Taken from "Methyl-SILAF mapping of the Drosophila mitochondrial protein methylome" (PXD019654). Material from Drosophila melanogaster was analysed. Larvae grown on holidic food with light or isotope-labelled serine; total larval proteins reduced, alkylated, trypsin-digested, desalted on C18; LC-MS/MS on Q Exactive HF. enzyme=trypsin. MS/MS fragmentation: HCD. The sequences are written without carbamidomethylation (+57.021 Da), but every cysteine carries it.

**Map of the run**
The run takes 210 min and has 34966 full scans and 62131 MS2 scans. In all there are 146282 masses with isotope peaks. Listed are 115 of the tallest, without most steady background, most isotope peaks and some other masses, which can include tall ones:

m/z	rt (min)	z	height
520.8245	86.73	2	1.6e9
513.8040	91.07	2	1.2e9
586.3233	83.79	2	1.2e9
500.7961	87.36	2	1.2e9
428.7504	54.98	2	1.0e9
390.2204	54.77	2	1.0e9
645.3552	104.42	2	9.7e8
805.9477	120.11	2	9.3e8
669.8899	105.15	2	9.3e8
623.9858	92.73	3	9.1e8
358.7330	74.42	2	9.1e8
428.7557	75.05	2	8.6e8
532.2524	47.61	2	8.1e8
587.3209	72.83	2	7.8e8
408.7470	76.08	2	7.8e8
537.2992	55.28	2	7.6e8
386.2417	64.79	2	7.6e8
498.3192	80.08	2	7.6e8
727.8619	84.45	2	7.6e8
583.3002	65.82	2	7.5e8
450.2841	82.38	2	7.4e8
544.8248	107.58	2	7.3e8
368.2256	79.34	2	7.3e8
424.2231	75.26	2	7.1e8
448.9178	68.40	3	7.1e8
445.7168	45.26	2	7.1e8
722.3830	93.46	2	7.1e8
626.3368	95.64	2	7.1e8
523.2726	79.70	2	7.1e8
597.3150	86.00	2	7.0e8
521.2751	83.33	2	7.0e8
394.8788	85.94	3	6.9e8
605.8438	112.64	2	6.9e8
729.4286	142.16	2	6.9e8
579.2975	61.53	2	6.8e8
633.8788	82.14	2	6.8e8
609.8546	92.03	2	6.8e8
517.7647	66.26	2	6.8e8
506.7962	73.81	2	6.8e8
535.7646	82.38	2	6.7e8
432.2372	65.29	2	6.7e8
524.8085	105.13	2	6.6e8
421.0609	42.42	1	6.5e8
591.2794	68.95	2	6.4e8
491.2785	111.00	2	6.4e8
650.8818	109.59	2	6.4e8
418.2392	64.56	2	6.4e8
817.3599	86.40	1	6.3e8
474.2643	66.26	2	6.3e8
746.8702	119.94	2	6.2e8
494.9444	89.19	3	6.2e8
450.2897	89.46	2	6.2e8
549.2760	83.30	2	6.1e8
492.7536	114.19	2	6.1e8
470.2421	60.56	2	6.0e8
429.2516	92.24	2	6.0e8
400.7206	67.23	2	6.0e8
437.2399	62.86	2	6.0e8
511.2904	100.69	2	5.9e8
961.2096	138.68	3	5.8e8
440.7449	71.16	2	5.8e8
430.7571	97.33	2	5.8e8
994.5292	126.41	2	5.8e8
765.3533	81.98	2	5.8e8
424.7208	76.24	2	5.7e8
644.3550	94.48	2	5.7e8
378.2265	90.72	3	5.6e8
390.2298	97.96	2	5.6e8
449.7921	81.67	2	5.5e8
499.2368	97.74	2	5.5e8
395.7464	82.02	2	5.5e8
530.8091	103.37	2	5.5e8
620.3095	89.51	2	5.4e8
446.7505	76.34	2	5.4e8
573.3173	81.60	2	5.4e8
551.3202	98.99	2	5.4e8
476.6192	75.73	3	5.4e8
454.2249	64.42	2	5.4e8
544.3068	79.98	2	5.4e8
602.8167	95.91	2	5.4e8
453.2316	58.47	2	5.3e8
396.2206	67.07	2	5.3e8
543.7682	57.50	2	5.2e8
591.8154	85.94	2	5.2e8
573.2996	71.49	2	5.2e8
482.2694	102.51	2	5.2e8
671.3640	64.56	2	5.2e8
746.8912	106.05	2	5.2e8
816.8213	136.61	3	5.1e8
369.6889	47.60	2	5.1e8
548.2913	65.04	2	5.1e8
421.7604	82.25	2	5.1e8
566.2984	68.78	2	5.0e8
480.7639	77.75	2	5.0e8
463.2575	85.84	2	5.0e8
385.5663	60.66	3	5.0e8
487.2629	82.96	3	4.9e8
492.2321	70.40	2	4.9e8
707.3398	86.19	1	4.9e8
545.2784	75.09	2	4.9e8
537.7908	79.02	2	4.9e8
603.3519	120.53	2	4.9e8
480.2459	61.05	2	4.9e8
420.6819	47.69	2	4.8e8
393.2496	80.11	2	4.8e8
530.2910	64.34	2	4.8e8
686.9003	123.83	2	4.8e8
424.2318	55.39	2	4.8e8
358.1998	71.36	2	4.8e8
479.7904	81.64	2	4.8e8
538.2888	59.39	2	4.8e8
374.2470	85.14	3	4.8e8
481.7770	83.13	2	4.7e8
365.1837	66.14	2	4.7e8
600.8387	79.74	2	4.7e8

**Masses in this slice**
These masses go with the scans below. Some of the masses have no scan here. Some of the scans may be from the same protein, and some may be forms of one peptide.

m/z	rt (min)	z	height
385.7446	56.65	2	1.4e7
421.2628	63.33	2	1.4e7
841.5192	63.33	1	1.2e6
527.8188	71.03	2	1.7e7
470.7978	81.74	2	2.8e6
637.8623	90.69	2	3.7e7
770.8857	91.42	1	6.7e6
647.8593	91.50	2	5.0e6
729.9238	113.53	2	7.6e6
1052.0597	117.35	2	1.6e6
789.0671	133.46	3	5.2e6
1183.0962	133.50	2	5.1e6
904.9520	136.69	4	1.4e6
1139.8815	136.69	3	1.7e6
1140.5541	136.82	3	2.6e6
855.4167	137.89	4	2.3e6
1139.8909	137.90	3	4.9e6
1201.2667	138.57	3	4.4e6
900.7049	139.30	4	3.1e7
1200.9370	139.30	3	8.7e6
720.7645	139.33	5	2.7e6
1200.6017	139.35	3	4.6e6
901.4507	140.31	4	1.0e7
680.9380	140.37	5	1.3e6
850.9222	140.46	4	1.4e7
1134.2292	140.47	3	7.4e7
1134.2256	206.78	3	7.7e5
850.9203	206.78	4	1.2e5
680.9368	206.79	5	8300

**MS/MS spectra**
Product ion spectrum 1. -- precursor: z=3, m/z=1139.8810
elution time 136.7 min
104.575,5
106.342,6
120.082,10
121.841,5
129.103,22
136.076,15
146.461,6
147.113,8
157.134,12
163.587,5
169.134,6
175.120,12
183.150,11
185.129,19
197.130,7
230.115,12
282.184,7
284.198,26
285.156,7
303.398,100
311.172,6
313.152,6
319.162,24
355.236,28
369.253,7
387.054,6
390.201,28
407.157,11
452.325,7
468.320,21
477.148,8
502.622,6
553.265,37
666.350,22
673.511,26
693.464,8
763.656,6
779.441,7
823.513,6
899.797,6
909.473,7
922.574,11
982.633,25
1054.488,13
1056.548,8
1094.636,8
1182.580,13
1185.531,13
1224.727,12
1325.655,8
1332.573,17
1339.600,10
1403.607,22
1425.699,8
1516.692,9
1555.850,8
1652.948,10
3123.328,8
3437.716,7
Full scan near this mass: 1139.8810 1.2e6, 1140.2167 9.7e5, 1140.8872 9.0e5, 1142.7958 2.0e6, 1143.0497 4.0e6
ID: TQKPIIAAVN[Deamidated]GYALGGGCELAM[Oxidation]MCDIIYAGDK
Confidence: very likely
Lower-ranked matches: TQKPIIAAVN[Deamidated]GYALGGGCELAMM[Oxidation]CDIIYAGDK (long shot)
These differ only in where the modification sits.
Ions assigned, assuming the first:
553.265	y5
390.201	y4
355.236	IAAV internal
319.162	y3
666.350	y6
129.103	y1-H2O
1403.607	y12
1332.573	y11
136.076	immonium Y
1185.531	y10
1182.580	b23²⁺
1054.488	y9
230.115	b2
922.574	b9
407.157	N[Deamidated]GYA internal
1516.692	y13
147.113	y1
1094.636	b11
1555.850	b16
285.156	LGGG internal
779.441	y7
452.325	KPII internal
369.253	IIAA internal
823.513	b8

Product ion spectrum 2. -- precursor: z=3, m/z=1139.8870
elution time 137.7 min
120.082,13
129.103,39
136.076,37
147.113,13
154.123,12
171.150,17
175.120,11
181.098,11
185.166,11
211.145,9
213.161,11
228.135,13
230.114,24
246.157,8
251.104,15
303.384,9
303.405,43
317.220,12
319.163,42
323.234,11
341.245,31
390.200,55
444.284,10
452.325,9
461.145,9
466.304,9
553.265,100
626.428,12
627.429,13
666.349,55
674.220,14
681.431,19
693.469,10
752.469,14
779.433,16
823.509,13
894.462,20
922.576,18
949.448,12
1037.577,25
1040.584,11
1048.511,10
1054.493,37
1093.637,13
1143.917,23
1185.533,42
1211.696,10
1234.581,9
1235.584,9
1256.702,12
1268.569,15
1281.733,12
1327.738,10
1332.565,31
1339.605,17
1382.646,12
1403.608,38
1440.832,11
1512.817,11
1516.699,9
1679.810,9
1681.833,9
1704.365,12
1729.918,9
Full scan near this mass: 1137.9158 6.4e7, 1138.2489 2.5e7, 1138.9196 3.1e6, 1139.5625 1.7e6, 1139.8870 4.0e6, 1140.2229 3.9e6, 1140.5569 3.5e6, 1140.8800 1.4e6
ID: TQKPIIAAVNGYALGGGCELAM[Oxidation]MCDIIYAGDK selected as M+1
Confidence: near certain
Lower-ranked matches: none found
Ions assigned:
553.265	y5
390.200	y4
666.349	y6
319.163	y3
1185.533	y10
129.103	y1-H2O
1403.608	y12
136.076	immonium Y
1054.493	y9
1332.565	y11
230.114	b2
894.462	y8
681.431	b6
922.576	b9
1339.605	y12-CH4SO
779.433	y7
1268.569	y11-CH4SO
752.469	b7
1093.637	b11
823.509	b8
228.135	b4²⁺
147.113	y1
1256.702	b12
1440.832	b14
1327.738	b13
1516.699	y13
452.325	KPII internal
466.304	PIIAA internal
211.145	PI internal

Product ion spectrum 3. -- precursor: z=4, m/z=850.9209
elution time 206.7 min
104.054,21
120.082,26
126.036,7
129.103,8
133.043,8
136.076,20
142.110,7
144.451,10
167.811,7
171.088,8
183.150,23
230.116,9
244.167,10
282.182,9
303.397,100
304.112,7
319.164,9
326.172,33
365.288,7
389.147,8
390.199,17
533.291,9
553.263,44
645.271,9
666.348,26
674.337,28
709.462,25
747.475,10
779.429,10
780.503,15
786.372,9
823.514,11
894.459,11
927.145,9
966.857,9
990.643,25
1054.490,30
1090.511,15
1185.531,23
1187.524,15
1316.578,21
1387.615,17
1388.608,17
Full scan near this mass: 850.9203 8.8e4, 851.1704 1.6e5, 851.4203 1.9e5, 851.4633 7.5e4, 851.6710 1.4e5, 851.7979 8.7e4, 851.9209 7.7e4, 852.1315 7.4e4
Compared with scan 1, this peptide measures about 16.97 Da lighter. The peaks in common include that scan's b8, y3, y4, y5, y6, y7, y9 and y10.
ID: TQKPIIAAVNGYALGGGCELAMMCDIIYAGDK
Confidence: very likely
Lower-ranked matches: none found
Ions assigned:
553.263	y5
1054.490	y9
666.348	y6
1185.531	y10
104.054	immonium M
1316.578	y11
136.076	immonium Y
1388.608	y12+i
1387.615	y12
390.199	y4
894.459	y8
823.514	b8
779.429	y7
319.164	y3
230.116	b2
133.043	immonium C(cam)
129.103	y1-H2O

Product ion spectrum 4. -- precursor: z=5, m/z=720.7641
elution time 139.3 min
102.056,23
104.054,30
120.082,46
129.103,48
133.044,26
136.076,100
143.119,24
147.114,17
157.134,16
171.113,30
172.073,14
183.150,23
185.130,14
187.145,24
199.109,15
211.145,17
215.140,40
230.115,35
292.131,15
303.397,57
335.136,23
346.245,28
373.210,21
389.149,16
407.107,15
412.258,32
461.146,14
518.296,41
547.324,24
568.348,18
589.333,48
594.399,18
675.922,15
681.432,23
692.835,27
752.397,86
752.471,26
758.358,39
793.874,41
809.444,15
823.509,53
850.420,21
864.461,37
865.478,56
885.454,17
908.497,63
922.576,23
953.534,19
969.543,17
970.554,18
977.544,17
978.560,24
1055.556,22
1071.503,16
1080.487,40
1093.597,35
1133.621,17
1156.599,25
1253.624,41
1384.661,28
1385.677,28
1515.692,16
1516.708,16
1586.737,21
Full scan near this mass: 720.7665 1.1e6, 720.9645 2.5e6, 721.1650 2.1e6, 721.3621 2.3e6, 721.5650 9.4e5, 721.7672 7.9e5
Against scan 3, the neutral mass is about 199.13 Da heavier. Recurring here: that scan's b2 and b8. Shifted by that mass: scan 3's y3 to 518.296 (y5 here), y4 to 589.333 (y6 here), y5 to 752.397 (y7 here), y6 to 865.478 (y8 here), y7 to 978.560 (y9 here).
ID: TQKPIIAAVNGYALGGGCELAMMCDIIYAGDKAK
Confidence: near certain
Lower-ranked matches: none found
Ions assigned:
136.076	immonium Y
752.397	y7
865.478	y8
823.509	b8
129.103	y1-H2O
589.333	y6
1253.624	y11
518.296	y5
793.874	y14²⁺
1080.487	y20²⁺
758.358	y13²⁺
230.115	b2
1093.597	y10
412.258	b8²⁺
171.113	AV internal
104.054	immonium M
1384.661	y12
346.245	y3
692.835	y12²⁺
752.471	b7
133.044	immonium C(cam)
978.560	y9
547.324	b11²⁺
143.119	AV-CO internal
102.056	immonium E
335.136	NGY internal
681.432	b6
183.150	PI-CO internal
922.576	b9
1586.737	y14
850.420	y15²⁺
568.348	b5
211.145	PI internal
147.114	y1
389.149	CDI internal
157.134	IA-CO internal
1516.708	y29²⁺
1515.692	y13
407.107	MCD internal
292.131	GYA internal
185.130	IA internal
172.073	NG internal

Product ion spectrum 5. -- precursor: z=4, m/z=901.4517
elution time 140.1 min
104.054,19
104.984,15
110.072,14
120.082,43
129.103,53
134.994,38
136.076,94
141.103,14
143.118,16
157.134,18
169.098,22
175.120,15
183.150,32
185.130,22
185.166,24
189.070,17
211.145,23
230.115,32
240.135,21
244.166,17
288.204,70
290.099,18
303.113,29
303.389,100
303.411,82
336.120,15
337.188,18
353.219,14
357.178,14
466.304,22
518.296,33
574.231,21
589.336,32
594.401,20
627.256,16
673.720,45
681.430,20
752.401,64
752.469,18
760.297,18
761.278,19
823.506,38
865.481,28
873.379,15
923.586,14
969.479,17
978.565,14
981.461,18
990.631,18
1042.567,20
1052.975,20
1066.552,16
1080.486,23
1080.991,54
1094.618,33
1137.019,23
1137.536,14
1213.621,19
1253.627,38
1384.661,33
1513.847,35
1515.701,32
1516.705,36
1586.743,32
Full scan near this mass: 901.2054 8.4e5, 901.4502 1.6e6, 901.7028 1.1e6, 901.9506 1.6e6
ID: TQKPIIAAVN[Deamidated]GYALGGGCELAMMCDIIYAGDKAK selected as M+2
Confidence: very likely
Lower-ranked matches: none found
Ions assigned:
136.076	immonium Y
752.401	y7
1080.991	y20²⁺+i
129.103	y1-H2O
823.506	b8
1253.627	y11
1516.705	y13+i
1094.618	b11
518.296	y5
1384.661	y12
230.115	b2
1586.743	y14
589.336	y6
1515.701	y13
865.481	y8
1137.019	y21²⁺
1080.486	y20²⁺
466.304	PIIAA internal
681.430	b6
104.054	immonium M
752.469	b7
336.120	N[Deamidated]GY internal
978.565	y9
357.178	AAVN[Deamidated] internal

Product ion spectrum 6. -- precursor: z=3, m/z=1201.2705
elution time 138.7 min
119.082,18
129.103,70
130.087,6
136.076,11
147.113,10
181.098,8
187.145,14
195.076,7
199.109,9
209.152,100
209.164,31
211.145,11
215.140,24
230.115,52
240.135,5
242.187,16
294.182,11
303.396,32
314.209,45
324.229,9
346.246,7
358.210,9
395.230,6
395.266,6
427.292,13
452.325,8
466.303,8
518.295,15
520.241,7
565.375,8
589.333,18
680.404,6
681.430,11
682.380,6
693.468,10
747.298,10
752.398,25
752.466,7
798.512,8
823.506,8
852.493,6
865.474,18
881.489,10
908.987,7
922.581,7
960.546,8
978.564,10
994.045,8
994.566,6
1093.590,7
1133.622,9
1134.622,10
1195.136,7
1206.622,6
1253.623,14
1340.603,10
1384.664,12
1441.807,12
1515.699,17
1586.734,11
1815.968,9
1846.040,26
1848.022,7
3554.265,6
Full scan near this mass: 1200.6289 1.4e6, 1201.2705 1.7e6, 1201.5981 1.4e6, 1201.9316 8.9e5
ID: TQKPIIAAVN[Deamidated]GYALGGGCELAMMCDIIYAGDKAK selected as M+1
Confidence: likely
Lower-ranked matches: TQKPIIAAVNGYALGGGCELAMMCDIIYAGDKAK selected as M+2 (long shot)
Deamidation and a 13C precursor both add about 1 Da.
Ions assigned, assuming the first:
129.103	y1-H2O
230.115	b2
752.398	y7
865.474	y8
589.333	y6
1515.699	y13
518.295	y5
1253.623	y11
1384.664	y12
1441.807	b14
1586.734	y14
136.076	immonium Y
681.430	b6
978.564	y9
147.113	y1
324.229	PII internal
358.210	b3
466.303	PIIAA internal
565.375	PIIAAV internal
823.506	b8
452.325	KPII internal
960.546	y9-H2O
922.581	b9
346.246	y3
1093.590	y10
752.466	b7
395.266	PIIA internal
130.087	y1-NH3

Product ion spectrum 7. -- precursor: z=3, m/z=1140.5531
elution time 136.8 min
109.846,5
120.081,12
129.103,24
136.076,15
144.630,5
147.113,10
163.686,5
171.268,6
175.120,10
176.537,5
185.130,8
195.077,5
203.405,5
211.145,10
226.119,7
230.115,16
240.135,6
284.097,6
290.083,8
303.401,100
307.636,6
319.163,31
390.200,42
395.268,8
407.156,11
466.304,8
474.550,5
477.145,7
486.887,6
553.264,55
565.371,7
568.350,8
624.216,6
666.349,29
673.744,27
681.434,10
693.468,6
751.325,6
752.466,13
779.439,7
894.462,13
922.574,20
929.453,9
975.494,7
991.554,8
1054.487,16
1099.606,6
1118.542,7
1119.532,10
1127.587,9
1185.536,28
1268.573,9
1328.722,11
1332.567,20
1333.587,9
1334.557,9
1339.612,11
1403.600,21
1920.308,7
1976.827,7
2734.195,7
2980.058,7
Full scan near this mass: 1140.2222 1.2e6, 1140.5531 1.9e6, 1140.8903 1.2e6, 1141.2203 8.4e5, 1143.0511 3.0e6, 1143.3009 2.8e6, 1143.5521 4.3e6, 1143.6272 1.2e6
ID: TQKPIIAAVN[Deamidated]GYALGGGCELAM[Oxidation]MCDIIYAGDK selected as M+2
Confidence: very likely
Lower-ranked matches: none found
Ions assigned:
553.264	y5
390.200	y4
319.163	y3
666.349	y6
1185.536	y10
129.103	y1-H2O
1403.600	y12
922.574	b9
1332.567	y11
1054.487	y9
230.115	b2
136.076	immonium Y
894.462	y8
752.466	b7
1339.612	y12-CH4SO
407.156	N[Deamidated]GYA internal
1328.722	b13
681.434	b6
211.145	PI internal
147.113	y1
1268.573	y11-CH4SO
1333.587	y25²⁺
466.304	PIIAA internal
290.083	CE internal
395.268	PIIA internal
185.130	IA internal
568.350	b5
779.439	y7
1976.827	y18
565.371	PIIAAV internal

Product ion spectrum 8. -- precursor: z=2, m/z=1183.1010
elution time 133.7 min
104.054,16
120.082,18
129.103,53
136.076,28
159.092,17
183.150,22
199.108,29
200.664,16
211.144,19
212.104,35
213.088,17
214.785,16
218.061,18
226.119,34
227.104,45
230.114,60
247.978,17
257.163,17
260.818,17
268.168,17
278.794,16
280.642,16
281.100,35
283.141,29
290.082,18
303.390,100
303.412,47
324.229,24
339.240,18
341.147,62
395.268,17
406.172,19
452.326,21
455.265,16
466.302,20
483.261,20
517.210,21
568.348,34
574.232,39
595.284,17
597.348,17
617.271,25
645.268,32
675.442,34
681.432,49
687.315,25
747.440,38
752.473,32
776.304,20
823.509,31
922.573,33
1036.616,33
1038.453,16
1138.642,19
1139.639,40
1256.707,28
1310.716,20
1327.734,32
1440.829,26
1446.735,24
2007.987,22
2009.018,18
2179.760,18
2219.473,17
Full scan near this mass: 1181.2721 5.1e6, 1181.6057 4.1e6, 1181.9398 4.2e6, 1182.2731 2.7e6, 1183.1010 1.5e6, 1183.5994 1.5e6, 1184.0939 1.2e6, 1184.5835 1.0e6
Against scan 4, this peptide measures about 1234.60 Da lighter. Shared peaks include that scan's b2, b5, b6, b7, b8 and b9. Shifted by that mass: that scan's y13 to 281.100 (y2 here).
ID: TQKPIIAAVNGYALGGGCELAMM
Confidence: near certain
Lower-ranked matches: none found
Ions assigned:
230.114	b2
681.432	b6
281.100	y2
212.104	b2-H2O
568.348	b5
1036.616	b10
922.573	b9
752.473	b7
1327.734	b13
823.509	b8
136.076	immonium Y
1256.707	b12
1440.829	b14
324.229	PII internal
2007.987	y20
452.326	KPII internal
466.302	PIIAA internal
1310.716	b13-NH3
406.172	NGYA internal
339.240	KPI internal
213.088	b2-NH3
395.268	PIIA internal
1038.453	y10
104.054	immonium M
455.265	b4

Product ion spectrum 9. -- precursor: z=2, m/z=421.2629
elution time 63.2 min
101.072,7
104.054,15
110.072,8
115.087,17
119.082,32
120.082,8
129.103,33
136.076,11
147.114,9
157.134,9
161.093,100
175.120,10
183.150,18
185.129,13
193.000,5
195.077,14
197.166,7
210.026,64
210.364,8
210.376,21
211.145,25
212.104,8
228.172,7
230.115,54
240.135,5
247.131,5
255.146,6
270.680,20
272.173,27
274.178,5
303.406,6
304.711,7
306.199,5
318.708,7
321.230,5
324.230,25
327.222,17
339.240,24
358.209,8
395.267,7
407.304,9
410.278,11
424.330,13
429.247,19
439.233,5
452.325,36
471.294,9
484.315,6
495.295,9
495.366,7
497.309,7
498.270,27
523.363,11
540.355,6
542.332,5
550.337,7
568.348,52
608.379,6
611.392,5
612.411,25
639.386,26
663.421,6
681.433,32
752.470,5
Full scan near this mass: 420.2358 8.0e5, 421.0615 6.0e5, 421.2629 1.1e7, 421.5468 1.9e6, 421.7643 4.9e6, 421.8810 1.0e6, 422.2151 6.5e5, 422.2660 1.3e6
Compared with scan 8, the neutral mass is about 1523.68 Da lighter. The peaks in common include that scan's b2, b5, b6 and b7. Moved by the same mass: that scan's y20 to 484.315 (y5 here).
ID: TQKPIIAA
Confidence: very likely
Lower-ranked matches: none found
Ions assigned:
161.093	y2
230.115	b2
568.348	b5
452.325	KPII internal
681.433	b6
612.411	y6
324.230	PII internal
339.240	KPI internal
358.209	b3
212.104	b2-H2O
101.072	immonium Q
550.337	b5-H2O
395.267	PIIA internal
663.421	b6-H2O
484.315	y5
540.355	a5
274.178	y3
752.470	b7

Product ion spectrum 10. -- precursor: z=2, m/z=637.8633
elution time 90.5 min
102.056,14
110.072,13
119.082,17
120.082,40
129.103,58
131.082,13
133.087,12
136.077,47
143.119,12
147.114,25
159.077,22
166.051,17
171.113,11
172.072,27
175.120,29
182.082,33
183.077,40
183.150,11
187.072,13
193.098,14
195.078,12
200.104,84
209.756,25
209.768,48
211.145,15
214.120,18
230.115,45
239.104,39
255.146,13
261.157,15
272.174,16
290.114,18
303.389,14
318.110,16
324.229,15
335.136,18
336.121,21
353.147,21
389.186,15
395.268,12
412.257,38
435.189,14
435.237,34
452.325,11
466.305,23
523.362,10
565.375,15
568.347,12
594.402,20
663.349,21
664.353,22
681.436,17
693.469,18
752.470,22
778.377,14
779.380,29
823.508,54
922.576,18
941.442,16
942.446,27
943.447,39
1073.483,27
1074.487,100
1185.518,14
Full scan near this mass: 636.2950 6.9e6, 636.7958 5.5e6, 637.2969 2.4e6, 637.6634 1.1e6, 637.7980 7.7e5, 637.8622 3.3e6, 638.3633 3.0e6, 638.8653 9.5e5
Against scan 9, the neutral mass is about 433.20 Da heavier. Shared peaks include that scan's b2, b5, b6 and b7.
ID: TQKPIIAAVNGY
Confidence: near certain
Lower-ranked matches: none found
Ions assigned:
823.508	b8
136.077	immonium Y
230.115	b2
239.104	y2
412.257	b8²⁺
182.082	y1
466.305	PIIAA internal
752.470	b7
336.121	y3-NH3
353.147	y3
922.576	b9
335.136	y3-H2O
681.436	b6
565.375	PIIAAV internal
324.229	PII internal
435.189	y4-NH3
395.268	PIIA internal
568.347	b5
452.325	KPII internal

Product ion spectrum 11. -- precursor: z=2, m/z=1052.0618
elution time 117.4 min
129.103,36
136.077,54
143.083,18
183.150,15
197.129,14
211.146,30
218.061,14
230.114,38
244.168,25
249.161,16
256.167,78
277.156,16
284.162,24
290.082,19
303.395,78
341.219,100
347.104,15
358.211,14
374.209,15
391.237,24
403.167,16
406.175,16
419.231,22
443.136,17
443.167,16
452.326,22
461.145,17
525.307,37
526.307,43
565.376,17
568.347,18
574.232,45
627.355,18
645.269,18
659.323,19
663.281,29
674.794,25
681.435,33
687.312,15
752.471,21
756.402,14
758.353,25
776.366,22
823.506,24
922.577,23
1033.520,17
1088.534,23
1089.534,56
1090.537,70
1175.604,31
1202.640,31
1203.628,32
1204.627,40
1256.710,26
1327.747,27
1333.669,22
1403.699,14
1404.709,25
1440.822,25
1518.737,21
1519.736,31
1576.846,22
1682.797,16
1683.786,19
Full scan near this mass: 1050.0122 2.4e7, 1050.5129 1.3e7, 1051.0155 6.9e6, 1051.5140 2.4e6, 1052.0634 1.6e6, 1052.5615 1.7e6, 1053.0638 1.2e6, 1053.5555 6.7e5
Relative to scan 8, this peptide measures about 262.08 Da lighter. The peaks in common include scan 8's b5, b6, b7, b8, b9, b12, b13 and b14. Shifted by that mass: that scan's y10 to 776.366 (y8 here).
ID: TQKPIIAAVNGYALGGGCELA
Confidence: very likely
Lower-ranked matches: none found
Ions assigned:
256.167	IAA internal
136.077	immonium Y
230.114	b2
681.435	b6
1519.736	y16-NH3+i
663.281	y7
1327.747	b13
1256.710	b12
1440.822	b14
758.353	y8-H2O
823.506	b8
922.577	b9
776.366	y8
452.326	KPII internal
1518.737	y16-NH3
752.471	b7
568.347	b5
645.269	y7-H2O
565.376	PIIAAV internal
406.175	NGYA internal
403.167	CEL internal
347.104	GCE internal
358.211	b3

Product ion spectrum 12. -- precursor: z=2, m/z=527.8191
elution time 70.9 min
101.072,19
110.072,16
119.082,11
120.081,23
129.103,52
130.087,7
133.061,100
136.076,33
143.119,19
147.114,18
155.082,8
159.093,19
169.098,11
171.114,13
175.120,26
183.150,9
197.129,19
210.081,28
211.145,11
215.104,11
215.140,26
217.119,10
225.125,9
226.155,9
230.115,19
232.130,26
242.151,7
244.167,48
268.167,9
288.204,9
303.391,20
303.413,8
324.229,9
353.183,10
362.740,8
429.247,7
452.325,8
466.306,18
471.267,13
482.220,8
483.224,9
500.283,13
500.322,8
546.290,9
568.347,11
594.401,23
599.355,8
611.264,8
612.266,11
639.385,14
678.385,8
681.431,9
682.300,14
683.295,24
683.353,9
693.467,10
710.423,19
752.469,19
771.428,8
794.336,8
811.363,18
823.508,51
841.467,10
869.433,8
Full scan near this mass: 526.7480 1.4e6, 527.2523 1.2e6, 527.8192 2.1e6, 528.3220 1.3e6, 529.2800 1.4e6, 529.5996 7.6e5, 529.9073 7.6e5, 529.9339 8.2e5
Relative to scan 9, this peptide measures about 213.11 Da heavier. Recurring here: scan 9's b2, b5, b6 and b7.
ID: TQKPIIAAVN
Confidence: near certain
Lower-ranked matches: none found
Ions assigned:
133.061	y1
823.508	b8
232.130	y2
752.469	b7
101.072	immonium Q
230.115	b2
466.306	PIIAA internal
568.347	b5
215.104	y2-NH3
324.229	PII internal
681.431	b6
452.325	KPII internal
242.151	AAV internal

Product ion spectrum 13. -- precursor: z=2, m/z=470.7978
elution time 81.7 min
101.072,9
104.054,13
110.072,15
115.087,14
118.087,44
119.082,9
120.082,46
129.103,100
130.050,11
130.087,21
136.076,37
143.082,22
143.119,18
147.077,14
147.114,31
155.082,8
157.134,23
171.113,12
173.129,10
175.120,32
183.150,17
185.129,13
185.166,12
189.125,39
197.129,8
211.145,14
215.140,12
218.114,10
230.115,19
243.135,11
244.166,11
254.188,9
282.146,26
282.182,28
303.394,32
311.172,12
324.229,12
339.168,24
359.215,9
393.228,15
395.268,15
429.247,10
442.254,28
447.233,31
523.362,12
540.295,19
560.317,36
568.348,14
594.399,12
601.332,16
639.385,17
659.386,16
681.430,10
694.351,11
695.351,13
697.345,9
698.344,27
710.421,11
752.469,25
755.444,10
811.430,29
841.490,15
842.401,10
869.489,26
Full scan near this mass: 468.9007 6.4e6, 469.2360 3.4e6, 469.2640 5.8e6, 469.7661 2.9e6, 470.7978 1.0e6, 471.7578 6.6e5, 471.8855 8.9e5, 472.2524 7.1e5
Against scan 9, this peptide measures about 99.07 Da heavier. Shared peaks include scan 9's b2, b5, b6 and b7.
ID: TQKPIIAAV
Confidence: likely
Lower-ranked matches: none found
Ions assigned:
118.087	y1
189.125	y2
752.469	b7
230.115	b2
568.348	b5
171.113	y2-H2O
681.430	b6
101.072	immonium Q

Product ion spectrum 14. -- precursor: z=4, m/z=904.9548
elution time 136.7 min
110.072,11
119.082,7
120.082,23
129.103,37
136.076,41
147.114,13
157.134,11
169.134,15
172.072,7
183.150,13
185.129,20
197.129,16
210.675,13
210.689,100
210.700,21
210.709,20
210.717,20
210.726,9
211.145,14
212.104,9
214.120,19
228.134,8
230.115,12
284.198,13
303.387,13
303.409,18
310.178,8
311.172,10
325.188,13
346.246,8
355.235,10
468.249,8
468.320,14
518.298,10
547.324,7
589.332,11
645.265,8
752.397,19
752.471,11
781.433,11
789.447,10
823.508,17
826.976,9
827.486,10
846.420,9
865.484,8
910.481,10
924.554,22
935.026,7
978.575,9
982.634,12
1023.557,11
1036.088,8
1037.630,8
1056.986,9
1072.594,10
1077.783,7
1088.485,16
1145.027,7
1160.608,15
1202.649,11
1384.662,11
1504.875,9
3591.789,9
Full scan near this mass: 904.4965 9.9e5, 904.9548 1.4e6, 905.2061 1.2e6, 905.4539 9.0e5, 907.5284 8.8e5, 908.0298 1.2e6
ID: TQKPIIAAVNGYALGGGCELAM[Oxidation]MCDIIYAGDKAK selected as M+1
Confidence: likely
Lower-ranked matches: TQKPIIAAVNGYALGGGCELAMM[Oxidation]CDIIYAGDKAK selected as M+1 (long shot)
These differ only in where the modification sits.
Ions assigned, assuming the first:
136.076	immonium Y
129.103	y1-H2O
752.397	y7
823.508	b8
1088.485	y20²⁺
147.114	y1
230.115	b2
589.332	y6
752.471	b7
1384.662	y12
518.298	y5
355.235	IAAV internal
212.104	b2-H2O
978.575	y9
346.246	y3
865.484	y8
228.134	b4²⁺
1145.027	y21²⁺
547.324	b11²⁺
172.072	GGG internal

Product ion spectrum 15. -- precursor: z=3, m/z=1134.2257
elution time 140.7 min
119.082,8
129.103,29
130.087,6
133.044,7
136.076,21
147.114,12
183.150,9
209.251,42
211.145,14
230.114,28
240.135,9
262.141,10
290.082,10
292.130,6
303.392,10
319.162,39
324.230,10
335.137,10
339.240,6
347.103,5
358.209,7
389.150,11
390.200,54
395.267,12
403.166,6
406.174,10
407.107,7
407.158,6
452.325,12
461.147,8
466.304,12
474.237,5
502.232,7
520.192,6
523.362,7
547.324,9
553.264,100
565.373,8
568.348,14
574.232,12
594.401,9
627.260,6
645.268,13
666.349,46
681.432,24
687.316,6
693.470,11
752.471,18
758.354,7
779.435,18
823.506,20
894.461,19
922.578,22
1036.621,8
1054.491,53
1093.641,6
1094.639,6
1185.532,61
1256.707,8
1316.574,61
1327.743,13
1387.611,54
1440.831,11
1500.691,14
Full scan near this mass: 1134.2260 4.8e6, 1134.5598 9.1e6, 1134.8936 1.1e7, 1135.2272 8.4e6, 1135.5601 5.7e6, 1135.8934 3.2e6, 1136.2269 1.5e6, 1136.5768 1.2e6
The same neutral mass as scan 3, at another charge, but 66 min earlier. The peaks in common include that scan's y5, y6, y7, y8, y9, y10, y11 and y12.
ID: TQKPIIAAVNGYALGGGCELAMMCDIIYAGDK
Confidence: near certain
Lower-ranked matches: none found
Ions assigned:
553.264	y5
1316.574	y11
1185.532	y10
390.200	y4
1387.611	y12
1054.491	y9
666.349	y6
319.162	y3
129.103	y1-H2O
230.114	b2
681.432	b6
922.578	b9
136.076	immonium Y
823.506	b8
894.461	y8
752.471	b7
779.435	y7
1500.691	y13
211.145	PI internal
568.348	b5
1327.743	b13
452.325	KPII internal
395.267	PIIA internal
466.304	PIIAA internal
147.114	y1
1440.831	b14
389.150	CDI internal
262.141	y2
335.137	NGY internal
324.230	PII internal
406.174	NGYA internal
290.082	CE internal
547.324	b11²⁺
183.150	PI-CO internal
1036.621	b10
565.373	PIIAAV internal
1256.707	b12
358.209	b3
407.107	MCD internal
502.232	CDII internal
133.044	immonium C(cam)
339.240	KPI internal
1094.639	b11+i
520.192	MCDI internal
1093.641	b11
130.087	y1-NH3
407.158	YAGD internal
292.130	GYA internal
403.166	CEL internal
347.103	GCE internal

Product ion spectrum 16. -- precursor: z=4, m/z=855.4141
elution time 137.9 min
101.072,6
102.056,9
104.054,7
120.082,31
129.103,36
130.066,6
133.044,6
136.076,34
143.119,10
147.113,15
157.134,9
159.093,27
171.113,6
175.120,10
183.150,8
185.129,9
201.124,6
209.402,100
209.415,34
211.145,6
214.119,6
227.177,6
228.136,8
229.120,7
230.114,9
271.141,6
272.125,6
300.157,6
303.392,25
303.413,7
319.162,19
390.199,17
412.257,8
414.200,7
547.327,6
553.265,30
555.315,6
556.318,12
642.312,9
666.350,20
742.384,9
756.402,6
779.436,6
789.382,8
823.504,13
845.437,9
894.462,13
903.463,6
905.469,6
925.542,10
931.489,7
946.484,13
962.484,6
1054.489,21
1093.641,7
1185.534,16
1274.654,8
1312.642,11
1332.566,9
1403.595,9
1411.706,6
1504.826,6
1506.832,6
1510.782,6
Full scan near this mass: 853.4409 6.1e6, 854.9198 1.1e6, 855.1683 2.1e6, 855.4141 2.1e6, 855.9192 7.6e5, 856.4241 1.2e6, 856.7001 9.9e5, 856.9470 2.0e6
ID: TQKPIIAAVN[Deamidated]GYALGGGCELAM[Oxidation]MCDIIYAGDK selected as M+1
Confidence: toss-up
Lower-ranked matches: TQKPIIAAVNGYALGGGCELAM[Oxidation]MCDIIYAGDK selected as M+2 (toss-up)
Deamidation and a 13C precursor both add about 1 Da.
Ions assigned, assuming the first:
129.103	y1-H2O
136.076	immonium Y
553.265	y5
1054.489	y9
666.350	y6
319.162	y3
390.199	y4
1185.534	y10
147.113	y1
823.504	b8
894.462	y8
1332.566	y11
102.056	immonium E
230.114	b2
1403.595	y12
228.136	b4²⁺
412.257	b8²⁺
104.054	immonium M
779.436	y7
272.125	VN[Deamidated]G internal
101.072	immonium Q
133.044	immonium C(cam)

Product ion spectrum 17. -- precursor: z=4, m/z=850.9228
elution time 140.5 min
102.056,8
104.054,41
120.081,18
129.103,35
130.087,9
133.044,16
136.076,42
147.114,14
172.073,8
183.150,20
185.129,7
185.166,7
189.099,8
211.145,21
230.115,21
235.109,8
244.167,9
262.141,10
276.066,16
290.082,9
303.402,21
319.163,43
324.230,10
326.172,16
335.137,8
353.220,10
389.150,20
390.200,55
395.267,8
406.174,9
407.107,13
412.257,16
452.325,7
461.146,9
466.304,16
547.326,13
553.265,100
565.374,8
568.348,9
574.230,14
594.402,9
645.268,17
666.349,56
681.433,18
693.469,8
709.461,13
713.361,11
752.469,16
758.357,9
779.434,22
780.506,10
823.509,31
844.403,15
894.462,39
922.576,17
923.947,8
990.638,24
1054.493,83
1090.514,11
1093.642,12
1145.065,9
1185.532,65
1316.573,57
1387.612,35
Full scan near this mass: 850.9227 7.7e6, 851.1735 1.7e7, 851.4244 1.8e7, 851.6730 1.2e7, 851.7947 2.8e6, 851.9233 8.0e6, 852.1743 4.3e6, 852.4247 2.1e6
Same neutral mass as scan 15, at another charge and at about the same time. Shared peaks include scan 15's y5, y6, y7, y8, y9, y10, y11 and y12.
ID: TQKPIIAAVNGYALGGGCELAMMCDIIYAGDK
Confidence: near certain
Lower-ranked matches: none found
Ions assigned:
553.265	y5
1054.493	y9
1185.532	y10
1316.573	y11
666.349	y6
390.200	y4
319.163	y3
136.076	immonium Y
104.054	immonium M
894.462	y8
129.103	y1-H2O
1387.612	y12
823.509	b8
779.434	y7
211.145	PI internal
230.115	b2
389.150	CDI internal
183.150	PI-CO internal
681.433	b6
922.576	b9
466.304	PIIAA internal
752.469	b7
412.257	b8²⁺
133.044	immonium C(cam)
276.066	CD internal
147.114	y1
547.326	b11²⁺
407.107	MCD internal
1093.642	b11
262.141	y2
324.230	PII internal
130.087	y1-NH3
406.174	NGYA internal
568.348	b5
290.082	CE internal
335.137	NGY internal
102.056	immonium E
172.073	NG internal
235.109	YA internal
395.267	PIIA internal
565.374	PIIAAV internal
452.325	KPII internal
185.129	IA internal

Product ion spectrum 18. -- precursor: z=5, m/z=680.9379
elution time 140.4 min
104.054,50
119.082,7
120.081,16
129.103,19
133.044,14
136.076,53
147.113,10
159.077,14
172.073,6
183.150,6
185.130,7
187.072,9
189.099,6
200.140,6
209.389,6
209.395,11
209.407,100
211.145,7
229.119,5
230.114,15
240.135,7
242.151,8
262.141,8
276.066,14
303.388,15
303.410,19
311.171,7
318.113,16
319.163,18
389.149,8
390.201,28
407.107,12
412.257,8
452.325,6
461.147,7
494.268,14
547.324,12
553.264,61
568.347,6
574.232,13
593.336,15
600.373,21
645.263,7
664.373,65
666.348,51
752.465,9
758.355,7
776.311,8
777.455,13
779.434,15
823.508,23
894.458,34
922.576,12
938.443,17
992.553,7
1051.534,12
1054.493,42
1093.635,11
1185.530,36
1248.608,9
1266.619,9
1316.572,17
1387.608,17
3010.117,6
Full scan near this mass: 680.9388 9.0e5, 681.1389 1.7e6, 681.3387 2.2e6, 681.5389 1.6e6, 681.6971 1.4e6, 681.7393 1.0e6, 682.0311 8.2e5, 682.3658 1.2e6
The same neutral mass as scan 3, in a different charge state, but 66 min earlier. The peaks in common include that scan's y5, y6, y7, y8, y9, y10, y11 and y12.
ID: TQKPIIAAVNGYALGGGCELAMMCDIIYAGDK
Confidence: near certain
Lower-ranked matches: none found
Ions assigned:
664.373	b13²⁺
553.264	y5
136.076	immonium Y
666.348	y6
104.054	immonium M
1054.493	y9
1185.530	y10
894.458	y8
390.201	y4
823.508	b8
129.103	y1-H2O
319.163	y3
1316.572	y11
1387.608	y12
230.114	b2
779.434	y7
133.044	immonium C(cam)
276.066	CD internal
407.107	MCD internal
547.324	b11²⁺
922.576	b9
1093.635	b11
147.113	y1
752.465	b7
389.149	CDI internal
262.141	y2
412.257	b8²⁺
242.151	AAV internal
185.130	IA internal
211.145	PI internal
172.073	NG internal
183.150	PI-CO internal
568.347	b5
452.325	KPII internal
229.119	DI internal
Probably mixed in: DAMVEVHGVLNTIAVSLM[Oxidation]K, 3+, precursor 681.70. Ions: b2 187.072, b3 318.113, y4 494.268, y5 593.336, y7 777.455, b9 938.443, y9 992.553, b10 1051.534, b12 1266.619

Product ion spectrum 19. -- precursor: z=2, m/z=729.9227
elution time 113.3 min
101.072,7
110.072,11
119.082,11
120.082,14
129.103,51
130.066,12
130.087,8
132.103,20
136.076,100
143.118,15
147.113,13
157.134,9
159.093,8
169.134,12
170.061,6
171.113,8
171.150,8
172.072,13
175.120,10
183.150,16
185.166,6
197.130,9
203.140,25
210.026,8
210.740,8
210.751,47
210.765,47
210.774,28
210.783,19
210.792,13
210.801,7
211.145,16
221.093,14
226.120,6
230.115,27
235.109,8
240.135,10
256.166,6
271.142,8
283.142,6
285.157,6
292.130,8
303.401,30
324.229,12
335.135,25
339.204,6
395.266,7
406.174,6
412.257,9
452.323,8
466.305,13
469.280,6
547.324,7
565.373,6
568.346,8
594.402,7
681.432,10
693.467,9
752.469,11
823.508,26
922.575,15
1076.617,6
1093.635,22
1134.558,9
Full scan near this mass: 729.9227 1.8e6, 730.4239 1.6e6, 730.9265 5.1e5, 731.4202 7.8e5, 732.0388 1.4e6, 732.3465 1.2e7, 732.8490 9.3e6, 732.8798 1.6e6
Against scan 10, the neutral mass is about 184.12 Da heavier. The peaks in common include scan 10's b2, b5, b6, b7, b8, b8²⁺ and b9.
ID: TQKPIIAAVNGYAL
Confidence: near certain
Lower-ranked matches: none found
Ions assigned:
136.076	immonium Y
230.115	b2
823.508	b8
335.135	NGY internal
203.140	y2
1093.635	b11
132.103	y1
922.575	b9
466.305	PIIAA internal
324.229	PII internal
752.469	b7
681.432	b6
412.257	b8²⁺
292.130	GYA internal
271.142	VNG internal
452.323	KPII internal
568.346	b5
547.324	b11²⁺
101.072	immonium Q
395.266	PIIA internal
565.373	PIIAAV internal
406.174	NGYA internal
1076.617	b11-NH3
256.166	IAA internal
285.157	AVN internal

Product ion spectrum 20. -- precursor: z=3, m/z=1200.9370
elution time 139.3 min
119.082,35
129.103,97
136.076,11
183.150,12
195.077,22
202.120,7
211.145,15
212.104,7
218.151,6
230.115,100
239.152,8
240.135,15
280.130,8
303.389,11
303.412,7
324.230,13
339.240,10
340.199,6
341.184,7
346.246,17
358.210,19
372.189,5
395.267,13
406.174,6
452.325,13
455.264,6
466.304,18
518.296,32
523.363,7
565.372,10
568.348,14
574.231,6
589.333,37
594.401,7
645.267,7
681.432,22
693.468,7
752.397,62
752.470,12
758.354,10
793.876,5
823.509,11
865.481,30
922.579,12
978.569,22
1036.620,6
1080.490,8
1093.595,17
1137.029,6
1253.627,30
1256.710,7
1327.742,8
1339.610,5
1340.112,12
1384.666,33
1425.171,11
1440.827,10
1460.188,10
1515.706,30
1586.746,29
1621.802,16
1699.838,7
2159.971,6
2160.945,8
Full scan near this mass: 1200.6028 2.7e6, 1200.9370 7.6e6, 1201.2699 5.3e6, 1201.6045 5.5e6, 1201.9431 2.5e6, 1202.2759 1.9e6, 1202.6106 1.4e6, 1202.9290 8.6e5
ID: TQKPIIAAVNGYALGGGCELAMMCDIIYAGDKAK selected as M+1
Confidence: near certain
Lower-ranked matches: none found
Ions assigned:
230.115	b2
129.103	y1-H2O
752.397	y7
589.333	y6
1384.666	y12
518.296	y5
865.481	y8
1253.627	y11
1515.706	y13
1586.746	y14
681.432	b6
978.569	y9
358.210	b3
466.304	PIIAA internal
1093.595	y10
346.246	y3
1621.802	y31²⁺
211.145	PI internal
568.348	b5
324.230	PII internal
395.267	PIIA internal
452.325	KPII internal
752.470	b7
922.579	b9
1340.112	y25²⁺+i
183.150	PI-CO internal
136.076	immonium Y
823.509	b8
565.372	PIIAAV internal
1440.827	b14
1460.188	y28²⁺
339.240	KPI internal
758.354	y13²⁺
1080.490	y20²⁺
1327.742	b13
341.184	b3-NH3
212.104	b2-H2O
1699.838	y15
202.120	a2
1256.710	b12
340.199	b3-H2O
1137.029	y21²⁺
1036.620	b10
218.151	y2
2159.971	y20
455.264	b4
406.174	NGYA internal
793.876	y14²⁺
372.189	AGDK internal
1339.610	y25²⁺

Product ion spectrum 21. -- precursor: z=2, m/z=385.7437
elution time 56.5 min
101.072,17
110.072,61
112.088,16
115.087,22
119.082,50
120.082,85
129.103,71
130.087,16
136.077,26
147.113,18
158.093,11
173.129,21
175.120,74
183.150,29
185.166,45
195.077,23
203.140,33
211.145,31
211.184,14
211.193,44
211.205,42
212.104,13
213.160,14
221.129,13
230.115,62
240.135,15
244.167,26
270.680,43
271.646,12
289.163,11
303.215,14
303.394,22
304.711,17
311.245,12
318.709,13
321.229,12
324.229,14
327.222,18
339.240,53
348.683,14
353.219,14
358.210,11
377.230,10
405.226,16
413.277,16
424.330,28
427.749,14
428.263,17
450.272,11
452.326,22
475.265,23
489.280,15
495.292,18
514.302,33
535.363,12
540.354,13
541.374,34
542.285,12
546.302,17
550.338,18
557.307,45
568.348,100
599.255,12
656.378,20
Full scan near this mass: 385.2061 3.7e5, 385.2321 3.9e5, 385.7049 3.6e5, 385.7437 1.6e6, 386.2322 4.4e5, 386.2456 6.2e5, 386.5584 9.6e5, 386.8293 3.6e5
Compared with scan 9, this peptide measures about 71.04 Da lighter. The peaks in common include scan 9's b2, b3 and b5. Moved by the same mass: scan 9's y3 to 203.140 (y2 here), y5 to 413.277 (y4 here), y6 to 541.374 (y5 here).
ID: TQKPIIA
Confidence: likely
Lower-ranked matches: none found
Ions assigned:
568.348	b5
230.115	b2
541.374	y5
203.140	y2
550.338	b5-H2O
101.072	immonium Q
413.277	y4
540.354	a5
212.104	b2-H2O
358.210	b3
377.230	p-NH3²⁺

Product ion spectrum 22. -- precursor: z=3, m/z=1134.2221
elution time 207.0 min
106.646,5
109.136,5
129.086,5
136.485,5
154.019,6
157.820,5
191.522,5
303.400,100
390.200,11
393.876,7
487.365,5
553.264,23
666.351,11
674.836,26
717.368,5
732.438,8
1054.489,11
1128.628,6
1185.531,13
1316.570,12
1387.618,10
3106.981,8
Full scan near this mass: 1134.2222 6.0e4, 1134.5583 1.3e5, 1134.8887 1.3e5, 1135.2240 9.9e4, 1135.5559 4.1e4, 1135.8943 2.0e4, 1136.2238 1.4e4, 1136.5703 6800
The same neutral mass as scan 18, at another charge, but 67 min later. Recurring here: that scan's y4, y5, y6, y9, y10, y11 and y12.
ID: TQKPIIAAVNGYALGGGCELAMMCDIIYAGDK
Confidence: toss-up
Lower-ranked matches: none found
Ions assigned:
553.264	y5
1185.531	y10
1316.570	y11
666.351	y6
390.200	y4
1054.489	y9
1387.618	y12

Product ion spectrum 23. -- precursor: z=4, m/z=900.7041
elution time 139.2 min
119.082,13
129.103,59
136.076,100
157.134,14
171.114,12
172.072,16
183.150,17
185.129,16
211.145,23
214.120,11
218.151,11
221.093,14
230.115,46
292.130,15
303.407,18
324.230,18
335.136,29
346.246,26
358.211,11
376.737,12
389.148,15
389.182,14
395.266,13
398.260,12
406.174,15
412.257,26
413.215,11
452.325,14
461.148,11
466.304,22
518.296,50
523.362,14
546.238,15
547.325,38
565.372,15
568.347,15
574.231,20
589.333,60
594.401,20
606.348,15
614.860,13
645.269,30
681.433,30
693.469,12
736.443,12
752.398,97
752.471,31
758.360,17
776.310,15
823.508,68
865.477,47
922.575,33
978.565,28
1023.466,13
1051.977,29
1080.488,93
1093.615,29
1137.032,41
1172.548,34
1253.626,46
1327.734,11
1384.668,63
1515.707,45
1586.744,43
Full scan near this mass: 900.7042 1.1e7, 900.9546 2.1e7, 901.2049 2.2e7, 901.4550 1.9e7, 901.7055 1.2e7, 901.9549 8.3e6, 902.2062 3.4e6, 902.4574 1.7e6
The same neutral mass as scan 4, at another charge and at about the same time. Recurring here: scan 4's y8, y9, y11, y12, y13, y13²⁺, y14 and y20²⁺.
ID: TQKPIIAAVNGYALGGGCELAMMCDIIYAGDKAK
Confidence: near certain
Lower-ranked matches: none found
Ions assigned:
136.076	immonium Y
752.398	y7
1080.488	y20²⁺
823.508	b8
1384.668	y12
589.333	y6
129.103	y1-H2O
518.296	y5
865.477	y8
1253.626	y11
230.115	b2
1515.707	y13
1586.744	y14
1137.032	y21²⁺
547.325	b11²⁺
1172.548	y22²⁺
922.575	b9
752.471	b7
681.433	b6
335.136	NGY internal
1051.977	y19²⁺
978.565	y9
412.257	b8²⁺
346.246	y3
211.145	PI internal
466.304	PIIAA internal
324.230	PII internal
183.150	PI-CO internal
758.360	y13²⁺
185.129	IA internal
172.072	NG internal
406.174	NGYA internal
292.130	GYA internal
565.372	PIIAAV internal
389.148	CDI internal
568.347	b5
157.134	IA-CO internal
221.093	GY internal
452.325	KPII internal
1023.466	y18²⁺
395.266	PIIA internal
171.114	AV internal
376.737	b7²⁺
214.120	VN internal
358.211	b3
218.151	y2
1327.734	b13

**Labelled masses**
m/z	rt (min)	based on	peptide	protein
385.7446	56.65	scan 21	TQKPIIA (uncertain)	Echs1, if the peptide is right
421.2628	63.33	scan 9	TQKPIIAA	Echs1
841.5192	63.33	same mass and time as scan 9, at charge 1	TQKPIIAA	Echs1
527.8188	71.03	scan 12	TQKPIIAAVN	Echs1
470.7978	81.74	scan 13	TQKPIIAAV (uncertain)	Echs1, if the peptide is right
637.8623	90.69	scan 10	TQKPIIAAVNGY	Echs1
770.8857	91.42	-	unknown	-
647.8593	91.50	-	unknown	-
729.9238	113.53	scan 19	TQKPIIAAVNGYAL	Echs1
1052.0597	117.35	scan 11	TQKPIIAAVNGYALGGGCELA	Echs1
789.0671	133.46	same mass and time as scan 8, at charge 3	TQKPIIAAVNGYALGGGCELAMM	Echs1
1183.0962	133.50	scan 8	TQKPIIAAVNGYALGGGCELAMM	Echs1
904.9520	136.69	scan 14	TQKPIIAAVNGYALGGGCELAM[Oxidation]MCDIIYAGDKAK selected as M+1 (site uncertain)	Echs1
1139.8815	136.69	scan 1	TQKPIIAAVN[Deamidated]GYALGGGCELAM[Oxidation]MCDIIYAGDK (site uncertain)	Echs1
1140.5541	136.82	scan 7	TQKPIIAAVN[Deamidated]GYALGGGCELAM[Oxidation]MCDIIYAGDK selected as M+2	Echs1
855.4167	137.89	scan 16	TQKPIIAAVN[Deamidated]GYALGGGCELAM[Oxidation]MCDIIYAGDK selected as M+1 (uncertain)	Echs1
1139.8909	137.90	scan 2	TQKPIIAAVNGYALGGGCELAM[Oxidation]MCDIIYAGDK selected as M+1	Echs1
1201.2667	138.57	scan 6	TQKPIIAAVN[Deamidated]GYALGGGCELAMMCDIIYAGDKAK selected as M+1 (uncertain)	Echs1
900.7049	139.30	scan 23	TQKPIIAAVNGYALGGGCELAMMCDIIYAGDKAK	Echs1
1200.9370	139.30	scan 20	TQKPIIAAVNGYALGGGCELAMMCDIIYAGDKAK selected as M+1	Echs1
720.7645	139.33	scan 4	TQKPIIAAVNGYALGGGCELAMMCDIIYAGDKAK	Echs1
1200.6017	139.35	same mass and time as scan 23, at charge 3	TQKPIIAAVNGYALGGGCELAMMCDIIYAGDKAK	Echs1
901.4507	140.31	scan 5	TQKPIIAAVN[Deamidated]GYALGGGCELAMMCDIIYAGDKAK selected as M+2	Echs1
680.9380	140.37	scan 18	TQKPIIAAVNGYALGGGCELAMMCDIIYAGDK	Echs1
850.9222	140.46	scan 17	TQKPIIAAVNGYALGGGCELAMMCDIIYAGDK	Echs1
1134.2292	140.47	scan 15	TQKPIIAAVNGYALGGGCELAMMCDIIYAGDK	Echs1
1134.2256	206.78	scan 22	TQKPIIAAVNGYALGGGCELAMMCDIIYAGDK (uncertain)	Echs1, if the peptide is right
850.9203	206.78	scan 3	TQKPIIAAVNGYALGGGCELAMMCDIIYAGDK	Echs1
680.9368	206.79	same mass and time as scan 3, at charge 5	TQKPIIAAVNGYALGGGCELAMMCDIIYAGDK	Echs1

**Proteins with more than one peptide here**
- Scans 1, 2, 3, 4, 5, 6, 7, 8, 9, 10, 11, 12, 14, 15, 16, 17, 18, 19, 20 and 23: 8 peptides of Probable enoyl-CoA hydratase, mitochondrial (Echs1, Q7JR58). These scans cover residues 131-164 of its 295 residues. Scans 13, 21 and 22 may belong here too.